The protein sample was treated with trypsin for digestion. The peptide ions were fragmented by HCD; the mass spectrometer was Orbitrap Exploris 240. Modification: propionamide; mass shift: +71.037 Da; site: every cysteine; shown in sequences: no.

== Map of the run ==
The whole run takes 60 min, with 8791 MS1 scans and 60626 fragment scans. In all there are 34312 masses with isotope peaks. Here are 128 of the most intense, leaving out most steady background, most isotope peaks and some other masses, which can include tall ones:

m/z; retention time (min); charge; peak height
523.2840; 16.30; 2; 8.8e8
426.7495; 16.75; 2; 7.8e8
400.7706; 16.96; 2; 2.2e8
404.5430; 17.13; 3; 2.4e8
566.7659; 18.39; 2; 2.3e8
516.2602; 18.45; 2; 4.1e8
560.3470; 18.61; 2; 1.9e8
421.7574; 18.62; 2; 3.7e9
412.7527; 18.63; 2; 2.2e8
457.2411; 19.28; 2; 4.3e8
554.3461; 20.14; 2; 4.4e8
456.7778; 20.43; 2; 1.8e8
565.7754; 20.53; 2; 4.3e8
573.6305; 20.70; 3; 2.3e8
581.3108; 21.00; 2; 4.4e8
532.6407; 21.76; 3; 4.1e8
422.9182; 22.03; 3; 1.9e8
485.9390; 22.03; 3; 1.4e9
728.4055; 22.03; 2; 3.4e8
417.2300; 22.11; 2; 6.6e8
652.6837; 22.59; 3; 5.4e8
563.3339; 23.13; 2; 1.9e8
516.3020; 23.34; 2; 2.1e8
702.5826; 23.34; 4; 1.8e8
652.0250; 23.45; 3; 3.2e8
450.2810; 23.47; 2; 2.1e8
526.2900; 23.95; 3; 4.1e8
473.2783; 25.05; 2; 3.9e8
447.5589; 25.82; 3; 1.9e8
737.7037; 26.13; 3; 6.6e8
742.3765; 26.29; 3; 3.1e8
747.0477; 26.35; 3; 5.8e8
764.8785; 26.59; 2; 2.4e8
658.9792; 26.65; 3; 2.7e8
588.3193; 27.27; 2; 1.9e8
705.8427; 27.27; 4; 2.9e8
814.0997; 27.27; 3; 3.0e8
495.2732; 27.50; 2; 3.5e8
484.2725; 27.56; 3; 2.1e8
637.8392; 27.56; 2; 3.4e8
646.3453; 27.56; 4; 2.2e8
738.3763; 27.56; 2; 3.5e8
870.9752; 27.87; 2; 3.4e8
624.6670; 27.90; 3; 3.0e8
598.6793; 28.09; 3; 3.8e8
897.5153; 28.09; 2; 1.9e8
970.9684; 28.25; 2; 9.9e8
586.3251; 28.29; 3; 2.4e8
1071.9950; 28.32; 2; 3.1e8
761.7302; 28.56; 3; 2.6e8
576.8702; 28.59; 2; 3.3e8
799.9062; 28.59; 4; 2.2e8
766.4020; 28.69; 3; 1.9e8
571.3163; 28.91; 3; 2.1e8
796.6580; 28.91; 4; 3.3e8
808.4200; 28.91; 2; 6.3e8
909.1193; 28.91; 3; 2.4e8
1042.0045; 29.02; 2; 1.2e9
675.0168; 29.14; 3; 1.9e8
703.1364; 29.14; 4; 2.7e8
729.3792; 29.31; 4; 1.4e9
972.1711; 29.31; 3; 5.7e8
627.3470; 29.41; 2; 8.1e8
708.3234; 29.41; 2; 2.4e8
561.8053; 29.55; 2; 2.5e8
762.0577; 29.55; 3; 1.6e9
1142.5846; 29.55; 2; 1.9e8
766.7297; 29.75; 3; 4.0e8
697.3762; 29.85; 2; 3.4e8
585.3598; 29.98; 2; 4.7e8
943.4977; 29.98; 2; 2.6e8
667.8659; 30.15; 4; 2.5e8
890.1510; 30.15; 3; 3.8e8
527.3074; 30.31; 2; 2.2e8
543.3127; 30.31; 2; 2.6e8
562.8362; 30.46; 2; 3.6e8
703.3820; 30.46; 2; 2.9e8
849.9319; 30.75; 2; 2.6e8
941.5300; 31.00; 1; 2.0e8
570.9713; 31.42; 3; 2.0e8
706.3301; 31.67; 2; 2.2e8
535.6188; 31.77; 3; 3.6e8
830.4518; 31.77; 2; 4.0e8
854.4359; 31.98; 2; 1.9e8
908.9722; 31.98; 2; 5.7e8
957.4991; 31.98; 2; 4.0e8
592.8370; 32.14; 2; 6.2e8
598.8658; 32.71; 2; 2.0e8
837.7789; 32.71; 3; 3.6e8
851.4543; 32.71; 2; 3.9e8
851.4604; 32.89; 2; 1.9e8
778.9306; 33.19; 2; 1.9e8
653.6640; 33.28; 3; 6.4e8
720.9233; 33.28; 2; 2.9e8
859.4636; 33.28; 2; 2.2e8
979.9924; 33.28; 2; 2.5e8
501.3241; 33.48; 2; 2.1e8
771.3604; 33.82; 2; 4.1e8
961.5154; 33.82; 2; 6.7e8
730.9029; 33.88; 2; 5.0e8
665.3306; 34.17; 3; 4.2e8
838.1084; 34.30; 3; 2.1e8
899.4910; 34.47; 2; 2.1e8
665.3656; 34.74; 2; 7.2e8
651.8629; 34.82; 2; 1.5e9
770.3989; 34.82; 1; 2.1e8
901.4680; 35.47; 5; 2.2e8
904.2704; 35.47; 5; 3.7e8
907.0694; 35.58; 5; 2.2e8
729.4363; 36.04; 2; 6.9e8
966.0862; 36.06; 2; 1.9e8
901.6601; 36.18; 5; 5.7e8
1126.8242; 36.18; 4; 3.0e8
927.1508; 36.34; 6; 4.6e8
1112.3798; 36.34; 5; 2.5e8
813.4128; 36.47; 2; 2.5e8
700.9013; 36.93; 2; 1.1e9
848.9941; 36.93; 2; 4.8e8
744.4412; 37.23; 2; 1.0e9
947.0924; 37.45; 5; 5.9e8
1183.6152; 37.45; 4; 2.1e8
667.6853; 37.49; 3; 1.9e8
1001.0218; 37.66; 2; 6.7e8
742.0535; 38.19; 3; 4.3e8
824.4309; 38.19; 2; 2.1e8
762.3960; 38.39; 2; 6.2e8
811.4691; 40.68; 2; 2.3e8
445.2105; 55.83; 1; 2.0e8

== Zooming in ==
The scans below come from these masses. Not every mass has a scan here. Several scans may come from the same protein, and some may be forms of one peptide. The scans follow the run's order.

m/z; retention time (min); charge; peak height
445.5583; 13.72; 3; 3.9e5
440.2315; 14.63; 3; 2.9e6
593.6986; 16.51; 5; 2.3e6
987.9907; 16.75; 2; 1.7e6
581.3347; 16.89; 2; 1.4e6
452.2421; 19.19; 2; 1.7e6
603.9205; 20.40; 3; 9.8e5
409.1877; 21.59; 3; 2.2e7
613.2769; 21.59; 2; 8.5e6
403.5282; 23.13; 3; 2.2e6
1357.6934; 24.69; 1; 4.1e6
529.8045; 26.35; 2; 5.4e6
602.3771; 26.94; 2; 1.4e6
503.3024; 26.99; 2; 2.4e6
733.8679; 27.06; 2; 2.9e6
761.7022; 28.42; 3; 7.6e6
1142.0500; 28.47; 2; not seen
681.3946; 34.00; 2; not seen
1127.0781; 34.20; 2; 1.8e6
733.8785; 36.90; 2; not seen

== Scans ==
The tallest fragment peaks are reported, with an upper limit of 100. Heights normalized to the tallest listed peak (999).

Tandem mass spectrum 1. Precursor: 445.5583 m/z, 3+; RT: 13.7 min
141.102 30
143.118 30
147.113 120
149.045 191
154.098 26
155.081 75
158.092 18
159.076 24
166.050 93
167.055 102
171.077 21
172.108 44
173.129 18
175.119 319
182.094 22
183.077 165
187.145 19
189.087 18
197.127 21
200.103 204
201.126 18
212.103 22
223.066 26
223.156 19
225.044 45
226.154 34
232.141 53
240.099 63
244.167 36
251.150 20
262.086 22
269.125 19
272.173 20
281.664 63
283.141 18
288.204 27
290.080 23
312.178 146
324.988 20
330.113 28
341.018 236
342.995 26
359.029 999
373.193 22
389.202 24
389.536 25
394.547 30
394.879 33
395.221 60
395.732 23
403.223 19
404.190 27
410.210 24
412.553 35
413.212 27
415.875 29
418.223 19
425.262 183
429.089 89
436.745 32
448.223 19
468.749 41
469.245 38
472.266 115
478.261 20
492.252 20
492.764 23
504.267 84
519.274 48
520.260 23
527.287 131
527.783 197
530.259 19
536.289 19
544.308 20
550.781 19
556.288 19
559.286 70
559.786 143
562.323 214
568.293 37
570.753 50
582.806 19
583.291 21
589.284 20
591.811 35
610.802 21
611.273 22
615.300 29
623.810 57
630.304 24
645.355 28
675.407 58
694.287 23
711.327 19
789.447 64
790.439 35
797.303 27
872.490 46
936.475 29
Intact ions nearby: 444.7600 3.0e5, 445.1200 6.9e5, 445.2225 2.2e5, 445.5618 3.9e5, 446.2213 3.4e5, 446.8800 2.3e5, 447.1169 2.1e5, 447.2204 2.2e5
Fragment ions: 158.092 y(1)-NH3 | 172.108 a(2) | 175.119 y(1) | 182.094 b(2)-H2O | 183.077 b(2)-NH3 | 200.103 b(2) | 281.664 y(4)²⁺ | 312.178 y(2) | 425.262 y(3) | 436.745 y(7)-CH4SO²⁺ | 468.749 y(7)²⁺ | 472.266 y(8)-CH4SO²⁺ | 504.267 y(8)²⁺ | 544.308 y(4)-H2O | 559.786 y(9)-NH3²⁺ | 562.323 y(4) | 568.293 y(9)²⁺ | 623.810 y(10)-NH3²⁺ | 675.407 y(5) | 789.447 y(6) | 872.490 y(7)-CH4SO | 936.475 y(7)
Sequence: AQQAM[Oxidation]NLHLHR (probable)

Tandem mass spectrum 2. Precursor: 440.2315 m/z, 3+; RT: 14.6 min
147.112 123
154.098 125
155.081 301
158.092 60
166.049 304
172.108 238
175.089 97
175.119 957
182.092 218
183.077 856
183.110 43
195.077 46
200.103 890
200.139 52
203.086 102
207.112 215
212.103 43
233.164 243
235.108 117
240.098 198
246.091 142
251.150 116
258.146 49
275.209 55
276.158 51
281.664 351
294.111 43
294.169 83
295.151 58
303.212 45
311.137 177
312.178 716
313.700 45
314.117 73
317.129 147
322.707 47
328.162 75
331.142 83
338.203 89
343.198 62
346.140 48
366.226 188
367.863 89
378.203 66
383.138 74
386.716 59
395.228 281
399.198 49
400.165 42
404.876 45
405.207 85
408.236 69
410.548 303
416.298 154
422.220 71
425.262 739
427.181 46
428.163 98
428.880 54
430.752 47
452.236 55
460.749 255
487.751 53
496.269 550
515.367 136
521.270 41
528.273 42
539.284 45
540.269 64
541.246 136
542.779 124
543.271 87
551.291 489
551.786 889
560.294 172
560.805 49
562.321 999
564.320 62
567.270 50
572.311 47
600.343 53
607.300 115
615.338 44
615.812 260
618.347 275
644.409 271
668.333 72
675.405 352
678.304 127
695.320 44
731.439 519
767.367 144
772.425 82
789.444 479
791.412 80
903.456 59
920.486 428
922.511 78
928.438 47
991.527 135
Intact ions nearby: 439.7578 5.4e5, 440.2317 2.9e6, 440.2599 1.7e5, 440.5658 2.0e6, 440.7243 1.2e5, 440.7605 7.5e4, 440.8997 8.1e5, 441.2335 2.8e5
Compared with scan 1, the neutral mass is about 15.98 Da lighter. Recurring here: scan 1's b(2), y(1), y(2), y(3), y(4), y(4)²⁺, y(5) and y(6). Shifted by that mass, divided by the ion's charge: that scan's y(7) to 920.486, y(7)²⁺ to 460.749, y(8)²⁺ to 496.269, y(9)²⁺ to 560.294.
Fragment ions: 158.092 y(1)-NH3 | 172.108 a(2) | 175.089 int AM-CO | 175.119 y(1) | 182.092 b(2)-H2O | 183.077 b(2)-NH3 | 200.103 b(2) | 203.086 int AM | 246.091 int MN | 251.150 int LH | 281.664 y(4)²⁺ | 294.169 y(2)-H2O | 295.151 y(2)-NH3 | 311.137 b(3)-NH3 | 312.178 y(2) | 317.129 int AMN | 328.162 b(3) | 331.142 int QAM | 338.203 y(5)²⁺ | 386.716 y(6)-NH3²⁺ | 395.228 y(6)²⁺ | 399.198 b(4) | 408.236 y(3)-NH3 | 425.262 y(3) | 452.236 y(7)-NH3²⁺ | 460.749 y(7)²⁺ | 487.751 y(8)-NH3²⁺ | 496.269 y(8)²⁺ | 551.786 y(9)-NH3²⁺ | 560.294 y(9)²⁺ | 562.321 y(4) | 615.812 y(10)-NH3²⁺ | 675.405 y(5) | 772.425 y(6)-NH3 | 789.444 y(6) | 903.456 y(7)-NH3 | 920.486 y(7) | 991.527 y(8)
Sequence: AQQAMNLHLHR (secure)

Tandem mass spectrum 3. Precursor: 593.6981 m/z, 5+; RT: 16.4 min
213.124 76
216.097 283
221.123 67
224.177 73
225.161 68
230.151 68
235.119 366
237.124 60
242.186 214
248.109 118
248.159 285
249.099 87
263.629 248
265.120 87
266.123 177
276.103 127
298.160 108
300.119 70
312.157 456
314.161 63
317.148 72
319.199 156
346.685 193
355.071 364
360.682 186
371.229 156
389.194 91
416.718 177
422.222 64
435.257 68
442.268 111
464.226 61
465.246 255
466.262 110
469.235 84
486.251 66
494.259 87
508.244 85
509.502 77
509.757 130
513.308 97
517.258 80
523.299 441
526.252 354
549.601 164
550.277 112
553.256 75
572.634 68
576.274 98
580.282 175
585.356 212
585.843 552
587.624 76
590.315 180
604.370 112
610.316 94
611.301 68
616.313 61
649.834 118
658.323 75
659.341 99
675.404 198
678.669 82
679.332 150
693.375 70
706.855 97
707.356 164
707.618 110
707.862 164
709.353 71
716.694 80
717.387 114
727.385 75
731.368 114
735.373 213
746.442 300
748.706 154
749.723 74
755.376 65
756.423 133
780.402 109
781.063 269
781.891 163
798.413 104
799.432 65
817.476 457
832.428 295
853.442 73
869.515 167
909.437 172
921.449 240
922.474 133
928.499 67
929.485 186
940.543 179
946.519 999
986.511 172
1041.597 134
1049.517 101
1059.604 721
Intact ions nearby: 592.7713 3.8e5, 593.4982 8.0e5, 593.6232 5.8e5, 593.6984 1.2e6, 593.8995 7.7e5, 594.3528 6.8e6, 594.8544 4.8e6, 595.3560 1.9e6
Fragment ions: 235.119 b(2) | 263.629 b(5)²⁺ | 312.157 b(6)²⁺ | 314.161 b(3)-H2O | 360.682 b(7)²⁺ | 389.194 int PPHG | 416.718 y(8)²⁺ | 465.246 y(9)²⁺ | 469.235 b(4) | 494.259 b(10)²⁺ | 508.244 b(5)-H2O | 517.258 b(15)³⁺ | 523.299 y(5) | 526.252 b(5) | 549.601 b(16)³⁺ | 659.341 y(13)²⁺ | 678.669 y(20)³⁺ | 707.862 y(14)²⁺ | 735.373 y(7) | 748.706 y(22)³⁺ | 781.063 y(23)³⁺ | 832.428 y(8) | 853.442 y(17)²⁺ | 929.485 y(9) | 986.511 y(10)
Sequence: HPPHGPPPLGPCPHGPPPHGPPPDGPPPR at M+1 (secure)

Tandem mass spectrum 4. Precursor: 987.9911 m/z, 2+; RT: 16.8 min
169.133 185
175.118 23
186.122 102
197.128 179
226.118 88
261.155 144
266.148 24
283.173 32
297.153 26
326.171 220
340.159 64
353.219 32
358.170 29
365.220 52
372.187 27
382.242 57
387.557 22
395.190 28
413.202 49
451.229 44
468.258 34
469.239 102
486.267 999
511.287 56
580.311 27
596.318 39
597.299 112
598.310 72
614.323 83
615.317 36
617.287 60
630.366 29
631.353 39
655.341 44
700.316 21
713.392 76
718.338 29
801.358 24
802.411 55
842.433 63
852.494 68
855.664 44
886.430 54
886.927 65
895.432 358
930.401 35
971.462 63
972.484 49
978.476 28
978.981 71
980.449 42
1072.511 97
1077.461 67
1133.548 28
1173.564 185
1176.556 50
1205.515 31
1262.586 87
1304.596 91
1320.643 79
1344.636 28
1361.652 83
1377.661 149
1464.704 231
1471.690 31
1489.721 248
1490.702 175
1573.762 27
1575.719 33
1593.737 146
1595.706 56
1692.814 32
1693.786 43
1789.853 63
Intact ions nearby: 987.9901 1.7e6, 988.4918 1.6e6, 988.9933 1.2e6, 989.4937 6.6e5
Fragment ions: 169.133 int PV-CO | 186.122 b(2) | 197.128 int PV | 226.118 int QP | 261.155 y(2) | 266.148 b(3)-NH3 | 283.173 b(3) | 326.171 int PVE | 340.159 int PQN | 365.220 b(4)-NH3 | 372.187 y(3)-NH3 | 382.242 b(4) | 413.202 int PVES | 468.258 y(4)-H2O | 469.239 y(4)-NH3 | 486.267 y(4) | 511.287 b(5) | 580.311 b(6)-H2O | 597.299 y(5)-NH3 | 598.310 b(6) | 614.323 y(5) | 617.287 int PVESGF | 655.341 b(7) | 713.392 y(6) | 802.411 b(8) | 842.433 y(7) | 886.430 b(9)-NH3 | 886.927 y(16)-NH3²⁺ | 895.432 y(16)²⁺ | 978.981 precursor-H2O²⁺ | 1072.511 y(9) | 1133.548 b(11) | 1173.564 y(10) | 1262.586 b(12) | 1320.643 y(11) | 1344.636 b(13)-NH3 | 1361.652 b(13) | 1377.661 y(12) | 1464.704 y(13) | 1471.690 b(14)-H2O | 1489.721 b(14) | 1575.719 y(14)-H2O | 1593.737 y(14) | 1692.814 y(15) | 1789.853 y(16)
Sequence: GKPVESGFTTEEVQPQNK (secure)

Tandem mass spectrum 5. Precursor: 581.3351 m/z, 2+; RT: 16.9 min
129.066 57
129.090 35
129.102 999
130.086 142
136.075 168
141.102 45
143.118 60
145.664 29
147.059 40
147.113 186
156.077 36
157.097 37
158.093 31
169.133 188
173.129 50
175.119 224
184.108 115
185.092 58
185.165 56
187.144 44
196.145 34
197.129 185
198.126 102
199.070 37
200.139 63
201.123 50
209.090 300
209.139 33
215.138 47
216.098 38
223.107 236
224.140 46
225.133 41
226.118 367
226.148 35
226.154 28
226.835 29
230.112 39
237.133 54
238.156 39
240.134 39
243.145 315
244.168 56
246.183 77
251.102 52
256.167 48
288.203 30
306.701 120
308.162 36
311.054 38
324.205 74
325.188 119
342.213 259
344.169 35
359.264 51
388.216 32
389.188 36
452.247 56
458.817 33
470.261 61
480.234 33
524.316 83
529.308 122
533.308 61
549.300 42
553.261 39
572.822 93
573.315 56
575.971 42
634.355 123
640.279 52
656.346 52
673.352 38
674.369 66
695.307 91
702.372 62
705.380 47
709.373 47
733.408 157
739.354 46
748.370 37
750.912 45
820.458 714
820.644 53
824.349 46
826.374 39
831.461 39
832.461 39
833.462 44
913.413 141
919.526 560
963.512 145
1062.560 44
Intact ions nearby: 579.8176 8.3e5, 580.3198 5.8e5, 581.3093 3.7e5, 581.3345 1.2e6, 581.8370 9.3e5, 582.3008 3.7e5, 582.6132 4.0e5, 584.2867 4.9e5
Fragment ions: 129.102 y(1)-H2O | 130.086 y(1)-NH3 | 147.113 y(1) | 225.133 b(2)-H2O | 226.118 b(2)-NH3 | 243.145 b(2) | 246.183 y(2) | 324.205 b(3)-H2O | 325.188 b(3)-NH3 | 342.213 b(3) | 359.264 y(3) | 524.316 y(9)²⁺ | 533.308 y(4) | 572.822 precursor-NH3²⁺ | 634.355 y(5) | 820.458 y(7) | 919.526 y(8)
Sequence: NKVSVTCLVK (secure)

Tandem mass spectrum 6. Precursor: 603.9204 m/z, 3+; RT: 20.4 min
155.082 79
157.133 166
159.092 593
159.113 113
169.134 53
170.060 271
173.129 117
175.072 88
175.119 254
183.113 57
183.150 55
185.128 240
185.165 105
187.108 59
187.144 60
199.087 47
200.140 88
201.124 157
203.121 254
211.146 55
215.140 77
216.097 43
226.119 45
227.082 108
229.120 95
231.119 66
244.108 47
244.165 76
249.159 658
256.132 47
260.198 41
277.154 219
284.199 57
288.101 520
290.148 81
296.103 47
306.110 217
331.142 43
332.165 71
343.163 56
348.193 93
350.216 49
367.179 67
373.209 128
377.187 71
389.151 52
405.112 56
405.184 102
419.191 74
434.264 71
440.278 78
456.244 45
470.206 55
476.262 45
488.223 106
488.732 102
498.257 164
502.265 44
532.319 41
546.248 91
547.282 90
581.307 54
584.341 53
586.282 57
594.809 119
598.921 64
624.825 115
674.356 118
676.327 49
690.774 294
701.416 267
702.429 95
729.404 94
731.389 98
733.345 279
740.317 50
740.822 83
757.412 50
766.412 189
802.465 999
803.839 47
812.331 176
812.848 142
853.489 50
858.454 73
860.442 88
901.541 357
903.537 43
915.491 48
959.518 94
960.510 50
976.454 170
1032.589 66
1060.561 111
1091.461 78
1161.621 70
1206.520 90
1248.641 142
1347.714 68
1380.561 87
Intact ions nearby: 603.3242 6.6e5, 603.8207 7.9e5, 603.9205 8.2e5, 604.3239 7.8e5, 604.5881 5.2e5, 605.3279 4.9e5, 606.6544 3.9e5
Fragment ions: 159.092 W immonium | 175.119 y(1) | 244.108 b(2) | 290.148 y(2) | 331.142 b(3) | 367.179 y(6)²⁺ | 389.151 int VCD | 405.112 int CDD | 419.191 y(3) | 488.732 y(8)²⁺ | 546.248 y(9)²⁺ | 547.282 y(4) | 676.327 y(5) | 690.774 y(11)²⁺ | 733.345 y(6) | 740.317 y(12)²⁺ | 740.822 y(12)²⁺ isotope | 803.839 y(14)-NH3²⁺ | 812.331 y(14)²⁺ | 976.454 y(8) | 1091.461 y(9) | 1206.520 y(10) | 1380.561 y(11)
Sequence: WGSVCDDGWGEKEDR (secure)

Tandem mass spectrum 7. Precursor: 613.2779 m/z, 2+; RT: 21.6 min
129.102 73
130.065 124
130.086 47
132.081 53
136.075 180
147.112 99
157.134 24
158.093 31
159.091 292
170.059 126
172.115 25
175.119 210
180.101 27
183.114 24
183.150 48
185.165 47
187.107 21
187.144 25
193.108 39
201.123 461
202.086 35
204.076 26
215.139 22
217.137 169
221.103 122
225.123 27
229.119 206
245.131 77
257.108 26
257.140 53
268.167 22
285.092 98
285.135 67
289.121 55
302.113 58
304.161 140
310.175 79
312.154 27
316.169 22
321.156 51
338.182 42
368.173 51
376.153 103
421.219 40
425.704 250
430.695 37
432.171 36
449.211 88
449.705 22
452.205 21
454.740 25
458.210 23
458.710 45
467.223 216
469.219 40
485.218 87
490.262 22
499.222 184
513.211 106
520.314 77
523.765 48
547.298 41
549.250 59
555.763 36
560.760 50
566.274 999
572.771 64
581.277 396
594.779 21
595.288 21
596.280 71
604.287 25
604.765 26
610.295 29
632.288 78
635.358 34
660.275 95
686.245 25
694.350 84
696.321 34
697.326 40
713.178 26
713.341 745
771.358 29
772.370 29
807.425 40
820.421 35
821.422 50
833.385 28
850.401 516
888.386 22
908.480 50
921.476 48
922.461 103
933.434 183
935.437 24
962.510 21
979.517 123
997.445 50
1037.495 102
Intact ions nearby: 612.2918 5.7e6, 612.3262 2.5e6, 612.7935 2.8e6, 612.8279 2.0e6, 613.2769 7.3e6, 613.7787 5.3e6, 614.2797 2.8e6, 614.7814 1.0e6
Fragment ions: 136.075 Y immonium | 158.093 y(1)-NH3 | 175.119 y(1) | 201.123 a(2) | 229.119 b(2) | 257.108 b(4)²⁺ | 257.140 int HF-CO | 285.135 int HF | 312.154 b(3)-CH4SO | 321.156 y(2)-NH3 | 338.182 y(2) | 376.153 b(3) | 425.704 y(6)²⁺ | 432.171 int M[Oxidation]HF | 449.211 b(4)-CH4SO | 467.223 y(7)-CH4SO²⁺ | 469.219 y(3) | 485.218 a(4) | 499.222 y(7)²⁺ | 513.211 b(4) | 523.765 y(8)-CH4SO²⁺ | 549.250 y(4)-NH3 | 555.763 y(8)²⁺ | 566.274 y(4) | 581.277 precursor-CH4SO²⁺ | 596.280 b(5)-CH4SO | 604.765 precursor-NH3²⁺ | 632.288 a(5) | 660.275 b(5) | 696.321 y(5)-NH3 | 713.341 y(5) | 850.401 y(6) | 933.434 y(7)-CH4SO | 997.445 y(7)
Sequence: N[Deamidated]IM[Oxidation]HFPMYR (secure)

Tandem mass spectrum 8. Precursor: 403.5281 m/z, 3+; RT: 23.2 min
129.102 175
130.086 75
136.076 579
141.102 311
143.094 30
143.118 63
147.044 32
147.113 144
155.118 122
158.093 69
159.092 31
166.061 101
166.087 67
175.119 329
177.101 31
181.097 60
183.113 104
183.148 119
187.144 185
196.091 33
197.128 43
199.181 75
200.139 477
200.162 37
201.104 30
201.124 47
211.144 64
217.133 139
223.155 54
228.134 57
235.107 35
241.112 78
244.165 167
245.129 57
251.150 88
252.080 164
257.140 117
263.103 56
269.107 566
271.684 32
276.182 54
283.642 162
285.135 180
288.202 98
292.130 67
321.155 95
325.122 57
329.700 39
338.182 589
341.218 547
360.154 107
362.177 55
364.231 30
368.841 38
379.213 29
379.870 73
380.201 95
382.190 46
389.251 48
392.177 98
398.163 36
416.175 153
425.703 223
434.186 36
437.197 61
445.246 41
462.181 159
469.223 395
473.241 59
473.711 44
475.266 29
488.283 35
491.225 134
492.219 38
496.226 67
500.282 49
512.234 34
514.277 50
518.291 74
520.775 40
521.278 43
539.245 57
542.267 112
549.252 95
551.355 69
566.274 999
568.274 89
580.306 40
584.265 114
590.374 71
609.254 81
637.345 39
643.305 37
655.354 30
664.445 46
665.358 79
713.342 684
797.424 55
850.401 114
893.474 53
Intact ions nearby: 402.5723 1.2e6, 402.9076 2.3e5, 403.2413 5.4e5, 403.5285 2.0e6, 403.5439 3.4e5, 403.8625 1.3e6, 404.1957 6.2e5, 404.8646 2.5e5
Relative to scan 7, the neutral mass is about 16.98 Da lighter. Shared peaks include that scan's y(1), y(2), y(3), y(4), y(5), y(6) and y(6)²⁺. Moved by the same mass: scan 7's b(5) to 643.305.
Fragment ions: 136.076 Y immonium | 158.093 y(1)-NH3 | 175.119 y(1) | 200.139 a(2) | 217.133 int FP-CO | 228.134 b(2) | 241.112 int MH-CO | 245.129 int FP | 257.140 int HF-CO | 269.107 int MH | 283.642 y(4)²⁺ | 285.135 int HF | 321.155 y(2)-NH3 | 338.182 y(2) | 382.190 int IMH | 416.175 int MHF | 425.703 y(6)²⁺ | 469.223 y(3) | 491.225 y(7)²⁺ | 549.252 y(4)-NH3 | 566.274 y(4) | 643.305 b(5) | 713.342 y(5) | 850.401 y(6)
Sequence: NIMHFPMYR (secure)

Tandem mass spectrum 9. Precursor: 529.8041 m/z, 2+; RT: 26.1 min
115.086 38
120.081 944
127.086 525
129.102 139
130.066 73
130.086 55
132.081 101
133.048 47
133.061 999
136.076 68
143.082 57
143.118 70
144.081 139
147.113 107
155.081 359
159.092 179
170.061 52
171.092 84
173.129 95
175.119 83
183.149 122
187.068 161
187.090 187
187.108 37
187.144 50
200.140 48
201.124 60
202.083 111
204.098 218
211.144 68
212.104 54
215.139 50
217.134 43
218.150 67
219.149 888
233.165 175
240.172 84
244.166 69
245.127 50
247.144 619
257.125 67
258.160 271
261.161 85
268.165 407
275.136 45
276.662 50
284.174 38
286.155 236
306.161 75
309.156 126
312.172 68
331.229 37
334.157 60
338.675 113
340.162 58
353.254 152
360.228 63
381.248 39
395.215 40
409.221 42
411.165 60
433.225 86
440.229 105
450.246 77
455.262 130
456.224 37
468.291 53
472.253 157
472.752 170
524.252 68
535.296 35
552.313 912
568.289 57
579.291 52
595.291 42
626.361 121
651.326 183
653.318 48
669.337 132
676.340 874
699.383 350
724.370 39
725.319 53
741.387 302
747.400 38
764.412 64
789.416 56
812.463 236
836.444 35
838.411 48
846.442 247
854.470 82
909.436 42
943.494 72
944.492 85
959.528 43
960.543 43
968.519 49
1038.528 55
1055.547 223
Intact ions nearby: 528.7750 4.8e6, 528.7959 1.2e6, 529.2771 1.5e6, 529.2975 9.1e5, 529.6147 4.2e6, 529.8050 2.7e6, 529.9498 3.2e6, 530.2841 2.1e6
Fragment ions: 120.081 F immonium | 129.102 y(1)-H2O | 130.086 y(1)-NH3 | 147.113 y(1) | 219.149 a(2) | 244.166 y(2) | 247.144 b(2) | 276.662 y(5)²⁺ | 309.156 int PPN | 360.228 b(3) | 455.262 y(4) | 456.224 int FPPN | 552.313 y(5) | 699.383 y(6) | 812.463 y(7) | 959.528 y(8)
Sequence: VFIFPPNPK (secure)

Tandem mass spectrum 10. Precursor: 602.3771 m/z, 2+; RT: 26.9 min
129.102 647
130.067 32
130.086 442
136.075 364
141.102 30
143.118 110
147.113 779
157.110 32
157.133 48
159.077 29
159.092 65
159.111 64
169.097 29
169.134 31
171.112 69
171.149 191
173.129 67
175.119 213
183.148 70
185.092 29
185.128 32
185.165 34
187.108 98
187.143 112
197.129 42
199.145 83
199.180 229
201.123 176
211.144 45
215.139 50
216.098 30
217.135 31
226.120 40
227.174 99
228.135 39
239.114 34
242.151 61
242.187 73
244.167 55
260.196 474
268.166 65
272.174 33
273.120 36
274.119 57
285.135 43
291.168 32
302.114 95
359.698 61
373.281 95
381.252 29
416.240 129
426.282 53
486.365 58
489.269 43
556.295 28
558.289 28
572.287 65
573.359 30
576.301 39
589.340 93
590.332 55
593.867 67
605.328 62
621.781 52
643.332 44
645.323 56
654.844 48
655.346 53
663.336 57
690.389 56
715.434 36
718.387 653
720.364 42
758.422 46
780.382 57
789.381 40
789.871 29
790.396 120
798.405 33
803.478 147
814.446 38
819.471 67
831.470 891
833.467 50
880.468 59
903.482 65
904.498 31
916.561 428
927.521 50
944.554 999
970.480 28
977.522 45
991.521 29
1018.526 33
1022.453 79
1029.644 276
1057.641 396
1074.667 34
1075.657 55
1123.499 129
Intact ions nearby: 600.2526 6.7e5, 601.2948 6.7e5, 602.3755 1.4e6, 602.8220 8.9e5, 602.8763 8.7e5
Fragment ions: 129.102 y(1)-H2O | 130.086 y(1)-NH3 | 136.075 Y immonium | 143.118 int LG-CO | 147.113 y(1) | 171.112 int LG | 199.180 int LL-CO | 227.174 int LL | 242.187 y(2)-H2O | 260.196 y(2) | 359.698 b(6)²⁺ | 373.281 y(3) | 416.240 b(7)²⁺ | 426.282 b(4) | 486.365 y(4) | 589.340 b(5) | 593.867 precursor-NH3²⁺ | 690.389 a(6) | 718.387 b(6) | 803.478 a(7) | 814.446 b(7)-NH3 | 831.470 b(7) | 916.561 a(8) | 927.521 b(8)-NH3 | 944.554 b(8) | 1029.644 a(9) | 1057.641 b(9)
Sequence: RLGVYELLLK (secure)

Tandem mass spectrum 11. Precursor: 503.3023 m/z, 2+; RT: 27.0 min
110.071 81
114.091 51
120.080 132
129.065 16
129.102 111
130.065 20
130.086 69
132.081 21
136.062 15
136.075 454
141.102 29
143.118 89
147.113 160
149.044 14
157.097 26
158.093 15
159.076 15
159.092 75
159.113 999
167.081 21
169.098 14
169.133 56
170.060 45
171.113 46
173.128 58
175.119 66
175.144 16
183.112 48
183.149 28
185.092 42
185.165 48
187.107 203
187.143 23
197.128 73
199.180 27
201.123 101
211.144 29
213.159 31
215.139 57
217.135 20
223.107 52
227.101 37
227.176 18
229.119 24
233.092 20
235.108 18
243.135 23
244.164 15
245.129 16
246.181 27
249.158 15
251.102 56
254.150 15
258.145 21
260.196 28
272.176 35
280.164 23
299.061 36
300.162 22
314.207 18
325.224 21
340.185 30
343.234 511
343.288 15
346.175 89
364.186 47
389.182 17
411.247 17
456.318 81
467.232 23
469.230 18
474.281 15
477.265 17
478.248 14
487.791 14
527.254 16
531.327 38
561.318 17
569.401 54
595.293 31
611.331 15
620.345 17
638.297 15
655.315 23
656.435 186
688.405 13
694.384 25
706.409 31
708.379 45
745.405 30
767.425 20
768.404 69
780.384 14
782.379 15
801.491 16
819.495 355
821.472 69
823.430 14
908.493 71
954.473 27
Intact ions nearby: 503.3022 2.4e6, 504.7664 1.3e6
Fragment ions: 129.102 y(1)-H2O | 130.086 y(1)-NH3 | 136.075 Y immonium | 147.113 y(1) | 159.113 a(2) | 169.098 b(2)-H2O | 169.133 int PV-CO | 173.128 int SL-CO | 183.112 int SL-H2O | 183.149 int LP-CO | 187.107 b(2) | 197.128 int PV | 199.180 int LL-CO | 201.123 int SL | 211.144 int LP | 223.107 int YS-CO | 227.176 int LL | 233.092 int YS-H2O | 246.181 y(2) | 251.102 int YS | 314.207 int SLL | 325.224 y(3)-H2O | 343.234 y(3) | 346.175 int YSL-H2O | 364.186 int YSL | 456.318 y(4) | 569.401 y(5) | 656.435 y(6) | 801.491 y(7)-H2O | 819.495 y(7)
Sequence: SVYSLLPVK (secure)

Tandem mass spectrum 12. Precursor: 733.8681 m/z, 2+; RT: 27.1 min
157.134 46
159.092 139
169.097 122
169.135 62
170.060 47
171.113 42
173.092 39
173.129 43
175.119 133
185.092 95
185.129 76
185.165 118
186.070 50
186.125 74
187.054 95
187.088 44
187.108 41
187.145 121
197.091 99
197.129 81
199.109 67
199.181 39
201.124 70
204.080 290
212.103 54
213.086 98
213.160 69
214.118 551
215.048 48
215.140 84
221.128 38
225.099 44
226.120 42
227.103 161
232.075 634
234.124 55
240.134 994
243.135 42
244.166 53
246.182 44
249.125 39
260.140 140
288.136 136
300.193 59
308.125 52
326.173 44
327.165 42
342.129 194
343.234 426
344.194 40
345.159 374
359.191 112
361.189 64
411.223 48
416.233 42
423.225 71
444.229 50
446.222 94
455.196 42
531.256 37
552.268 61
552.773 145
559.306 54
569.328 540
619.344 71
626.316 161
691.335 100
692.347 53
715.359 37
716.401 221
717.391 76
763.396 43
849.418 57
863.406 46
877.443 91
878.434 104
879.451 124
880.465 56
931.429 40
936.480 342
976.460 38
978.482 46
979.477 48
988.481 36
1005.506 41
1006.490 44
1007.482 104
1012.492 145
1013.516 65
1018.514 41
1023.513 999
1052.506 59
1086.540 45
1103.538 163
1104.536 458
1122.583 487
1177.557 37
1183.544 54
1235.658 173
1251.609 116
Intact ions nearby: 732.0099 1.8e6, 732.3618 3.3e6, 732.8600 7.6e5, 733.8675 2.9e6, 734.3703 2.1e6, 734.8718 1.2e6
Fragment ions: 204.080 a(2) | 232.075 b(2) | 246.182 y(2) | 300.193 int LVS | 308.125 int SGY | 326.173 int EPV | 343.234 y(3) | 345.159 b(3) | 416.233 a(4) | 423.225 int PEPV | 444.229 b(4) | 531.256 b(5) | 569.328 y(5) | 716.401 y(6) | 879.451 y(7) | 936.480 y(8) | 1005.506 y(9)-H2O | 1006.490 y(9)-NH3 | 1023.513 y(9) | 1122.583 y(10) | 1235.658 y(11)
Sequence: GCLVSGYFPEPVK (secure)

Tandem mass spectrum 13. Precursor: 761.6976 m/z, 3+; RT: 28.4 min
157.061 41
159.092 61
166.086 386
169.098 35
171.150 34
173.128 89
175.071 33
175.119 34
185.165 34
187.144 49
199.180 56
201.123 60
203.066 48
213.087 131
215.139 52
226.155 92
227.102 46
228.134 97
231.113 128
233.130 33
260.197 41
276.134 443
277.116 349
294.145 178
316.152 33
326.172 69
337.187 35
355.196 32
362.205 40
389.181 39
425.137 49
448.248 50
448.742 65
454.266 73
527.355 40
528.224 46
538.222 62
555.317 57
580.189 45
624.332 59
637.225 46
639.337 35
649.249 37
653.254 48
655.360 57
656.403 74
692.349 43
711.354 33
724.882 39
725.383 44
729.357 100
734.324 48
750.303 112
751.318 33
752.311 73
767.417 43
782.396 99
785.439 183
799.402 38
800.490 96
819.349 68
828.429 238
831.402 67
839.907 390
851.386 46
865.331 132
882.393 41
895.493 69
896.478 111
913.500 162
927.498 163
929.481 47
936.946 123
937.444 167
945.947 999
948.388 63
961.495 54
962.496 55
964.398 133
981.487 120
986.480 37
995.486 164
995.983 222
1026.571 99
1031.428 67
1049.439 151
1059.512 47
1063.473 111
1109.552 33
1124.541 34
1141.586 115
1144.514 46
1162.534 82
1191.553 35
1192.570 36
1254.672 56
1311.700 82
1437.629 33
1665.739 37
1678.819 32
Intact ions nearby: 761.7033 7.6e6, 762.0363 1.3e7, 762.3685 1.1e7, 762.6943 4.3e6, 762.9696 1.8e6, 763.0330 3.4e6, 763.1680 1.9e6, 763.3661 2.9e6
Fragment ions: 166.086 y(1) | 169.098 b(3)-H2O²⁺ | 173.128 int VT-CO | 201.123 int VT | 213.087 int DP | 226.155 b(2) | 227.102 int PE | 228.134 int VQ | 276.134 y(2)-H2O | 277.116 y(2)-NH3 | 294.145 y(2) | 326.172 int PEV | 337.187 b(3)-H2O | 355.196 b(3) | 454.266 b(4) | 555.317 b(5) | 711.354 b(6)-H2O | 724.882 b(13)²⁺ | 725.383 b(13)²⁺ isotope | 729.357 b(6) | 782.396 b(14)²⁺ | 828.429 b(7) | 831.402 b(15)-NH3²⁺ | 839.907 b(15)²⁺ | 927.498 b(8) | 936.946 b(17)-H2O²⁺ | 937.444 b(17)-NH3²⁺ | 945.947 b(17)²⁺ | 986.480 b(18)-H2O²⁺ | 995.486 b(18)²⁺ | 995.983 b(18)²⁺ isotope | 1026.571 b(9) | 1059.512 b(19)²⁺ | 1141.586 b(10) | 1254.672 b(11) | 1311.700 b(12) | 1678.819 b(15)
Sequence: KPEVTCVVVDLGHDDPDVQF (probable)

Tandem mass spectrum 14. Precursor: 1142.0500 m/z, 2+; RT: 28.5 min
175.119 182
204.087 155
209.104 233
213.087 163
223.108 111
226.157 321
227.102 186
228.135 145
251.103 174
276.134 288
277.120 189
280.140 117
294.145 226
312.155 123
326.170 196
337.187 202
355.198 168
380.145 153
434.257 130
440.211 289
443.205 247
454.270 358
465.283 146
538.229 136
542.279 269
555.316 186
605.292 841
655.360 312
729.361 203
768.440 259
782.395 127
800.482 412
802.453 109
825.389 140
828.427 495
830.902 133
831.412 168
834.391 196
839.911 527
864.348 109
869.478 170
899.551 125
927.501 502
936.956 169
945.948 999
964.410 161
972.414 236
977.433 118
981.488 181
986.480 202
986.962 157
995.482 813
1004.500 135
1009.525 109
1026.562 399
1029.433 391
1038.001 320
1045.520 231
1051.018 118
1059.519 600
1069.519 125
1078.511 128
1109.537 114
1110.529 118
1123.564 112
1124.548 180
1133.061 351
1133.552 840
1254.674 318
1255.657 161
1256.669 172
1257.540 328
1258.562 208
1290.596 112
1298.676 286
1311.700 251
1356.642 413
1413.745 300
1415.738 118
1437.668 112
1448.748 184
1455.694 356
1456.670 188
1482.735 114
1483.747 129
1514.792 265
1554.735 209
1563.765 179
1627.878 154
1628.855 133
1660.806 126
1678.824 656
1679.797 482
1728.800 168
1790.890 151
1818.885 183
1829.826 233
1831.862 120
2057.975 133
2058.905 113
The same neutral mass as scan 13, in a different charge state and at about the same time. Shared peaks include that scan's b(12), b(14)²⁺, b(15), b(15)²⁺, b(17)²⁺, b(18)²⁺, b(19)²⁺ and y(2).
Fragment ions: 213.087 int DP | 226.157 b(2) | 227.102 int PE | 228.135 int VQ | 276.134 y(2)-H2O | 277.120 y(2)-NH3 | 294.145 y(2) | 312.155 int PDV | 326.170 int PEV | 337.187 b(3)-H2O | 355.198 b(3) | 454.270 b(4) | 555.316 b(5) | 605.292 y(5) | 729.361 b(6) | 782.395 b(14)²⁺ | 828.427 b(7) | 830.902 b(15)-H2O²⁺ | 831.412 b(15)-NH3²⁺ | 839.911 b(15)²⁺ | 927.501 b(8) | 936.956 b(17)-H2O²⁺ | 945.948 b(17)²⁺ | 972.414 y(8) | 986.480 b(18)-H2O²⁺ | 986.962 b(18)-NH3²⁺ | 995.482 b(18)²⁺ | 1009.525 b(9)-NH3 | 1026.562 b(9) | 1029.433 y(9) | 1051.018 b(19)-NH3²⁺ | 1059.519 b(19)²⁺ | 1123.564 b(10)-H2O | 1124.548 b(10)-NH3 | 1133.061 precursor-H2O²⁺ | 1133.552 precursor-NH3²⁺ | 1254.674 b(11) | 1257.540 y(11) | 1311.700 b(12) | 1437.668 y(13)-H2O | 1448.748 b(13) | 1455.694 y(13) | 1554.735 y(14) | 1563.765 b(14) | 1660.806 b(15)-H2O | 1678.824 b(15) | 1728.800 y(15) | 1829.826 y(16) | 2057.975 y(18)
Sequence: KPEVTCVVVDLGHDDPDVQF (secure)

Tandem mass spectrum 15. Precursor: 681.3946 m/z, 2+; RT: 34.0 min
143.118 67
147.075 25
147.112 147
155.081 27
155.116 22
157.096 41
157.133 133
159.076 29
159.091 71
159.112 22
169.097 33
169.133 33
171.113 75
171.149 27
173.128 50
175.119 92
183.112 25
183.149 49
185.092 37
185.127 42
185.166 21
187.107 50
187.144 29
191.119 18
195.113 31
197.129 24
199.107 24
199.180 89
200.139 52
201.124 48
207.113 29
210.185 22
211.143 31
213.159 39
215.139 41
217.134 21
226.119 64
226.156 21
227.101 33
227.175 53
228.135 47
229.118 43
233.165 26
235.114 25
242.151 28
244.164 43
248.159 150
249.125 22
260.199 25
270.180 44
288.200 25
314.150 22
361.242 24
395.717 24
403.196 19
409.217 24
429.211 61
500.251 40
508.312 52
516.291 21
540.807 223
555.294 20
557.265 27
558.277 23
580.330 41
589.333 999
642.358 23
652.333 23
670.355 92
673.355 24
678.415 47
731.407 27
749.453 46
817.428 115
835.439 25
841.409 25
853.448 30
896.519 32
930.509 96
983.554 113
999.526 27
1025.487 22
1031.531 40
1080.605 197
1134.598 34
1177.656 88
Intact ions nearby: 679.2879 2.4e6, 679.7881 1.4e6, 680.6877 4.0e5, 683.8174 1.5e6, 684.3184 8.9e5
Fragment ions: 143.118 int GI-CO | 147.112 y(1) | 157.096 int PS-CO | 157.133 a(2) | 171.113 int GI | 183.149 int IP-CO | 185.092 int PS | 185.127 b(2) | 187.144 int LT-CO | 195.113 int PP | 197.129 int LT-H2O | 211.143 int IP | 215.139 int LT | 242.151 int AGI | 248.159 y(2) | 361.242 y(3) | 403.196 int PSFA | 429.211 int PPSF | 500.251 int PPSFA | 508.312 y(4) | 540.807 y(10)²⁺ | 580.330 y(11)-H2O²⁺ | 589.333 y(11)²⁺ | 678.415 y(6) | 749.453 y(7) | 896.519 y(8) | 983.554 y(9) | 1080.605 y(10) | 1177.656 y(11)
Sequence: AIPPSFAGIFLTK (secure)

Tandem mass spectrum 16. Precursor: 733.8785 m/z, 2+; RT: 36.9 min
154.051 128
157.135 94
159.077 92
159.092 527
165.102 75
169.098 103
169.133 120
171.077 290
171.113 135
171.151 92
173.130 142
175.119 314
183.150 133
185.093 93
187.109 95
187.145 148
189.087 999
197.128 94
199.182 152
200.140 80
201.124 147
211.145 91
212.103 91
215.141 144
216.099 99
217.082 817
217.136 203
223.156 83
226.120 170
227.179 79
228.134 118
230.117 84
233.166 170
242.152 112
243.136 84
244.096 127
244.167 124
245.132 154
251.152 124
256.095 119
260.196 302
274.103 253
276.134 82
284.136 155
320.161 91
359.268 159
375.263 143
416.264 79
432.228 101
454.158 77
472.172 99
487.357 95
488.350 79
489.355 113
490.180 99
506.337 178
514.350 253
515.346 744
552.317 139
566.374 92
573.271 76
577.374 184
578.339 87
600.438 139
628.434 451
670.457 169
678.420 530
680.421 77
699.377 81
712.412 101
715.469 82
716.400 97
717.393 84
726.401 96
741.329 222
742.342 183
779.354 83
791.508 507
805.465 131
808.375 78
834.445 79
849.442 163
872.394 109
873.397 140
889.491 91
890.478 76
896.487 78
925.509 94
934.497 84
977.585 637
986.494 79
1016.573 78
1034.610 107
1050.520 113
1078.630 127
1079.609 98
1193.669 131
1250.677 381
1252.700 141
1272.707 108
Fragment ions: 159.092 W immonium | 189.087 a(2) | 217.082 b(2) | 256.095 b(3)-H2O | 260.196 y(2) | 274.103 b(3) | 320.161 int TAF | 359.268 y(3) | 472.172 b(5)-H2O | 490.180 b(5) | 506.337 y(4) | 577.374 y(5) | 678.420 y(6) | 791.508 y(7) | 872.394 b(8)-H2O | 977.585 y(8) | 1078.630 y(9) | 1193.669 y(10) | 1250.677 y(11)
Sequence: SEGN[Deamidated]TWLTAFVLK (secure)

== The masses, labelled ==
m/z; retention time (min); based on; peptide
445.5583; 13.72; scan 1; AQQAM[Oxidation]NLHLHR
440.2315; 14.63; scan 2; AQQAMNLHLHR
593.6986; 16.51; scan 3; HPPHGPPPLGPCPHGPPPHGPPPDGPPPR at M+1
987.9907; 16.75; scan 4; GKPVESGFTTEEVQPQNK
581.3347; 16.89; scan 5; NKVSVTCLVK
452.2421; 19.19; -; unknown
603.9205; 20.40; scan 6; WGSVCDDGWGEKEDR
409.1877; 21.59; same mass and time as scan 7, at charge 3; N[Deamidated]IM[Oxidation]HFPMYR
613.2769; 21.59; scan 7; N[Deamidated]IM[Oxidation]HFPMYR
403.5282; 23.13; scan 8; NIMHFPMYR
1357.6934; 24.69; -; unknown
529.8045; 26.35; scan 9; VFIFPPNPK
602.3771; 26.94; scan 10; RLGVYELLLK
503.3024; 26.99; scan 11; SVYSLLPVK
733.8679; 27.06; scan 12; GCLVSGYFPEPVK
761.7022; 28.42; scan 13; KPEVTCVVVDLGHDDPDVQF
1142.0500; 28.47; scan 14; KPEVTCVVVDLGHDDPDVQF
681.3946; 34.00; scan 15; AIPPSFAGIFLTK
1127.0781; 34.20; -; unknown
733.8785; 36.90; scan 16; SEGN[Deamidated]TWLTAFVLK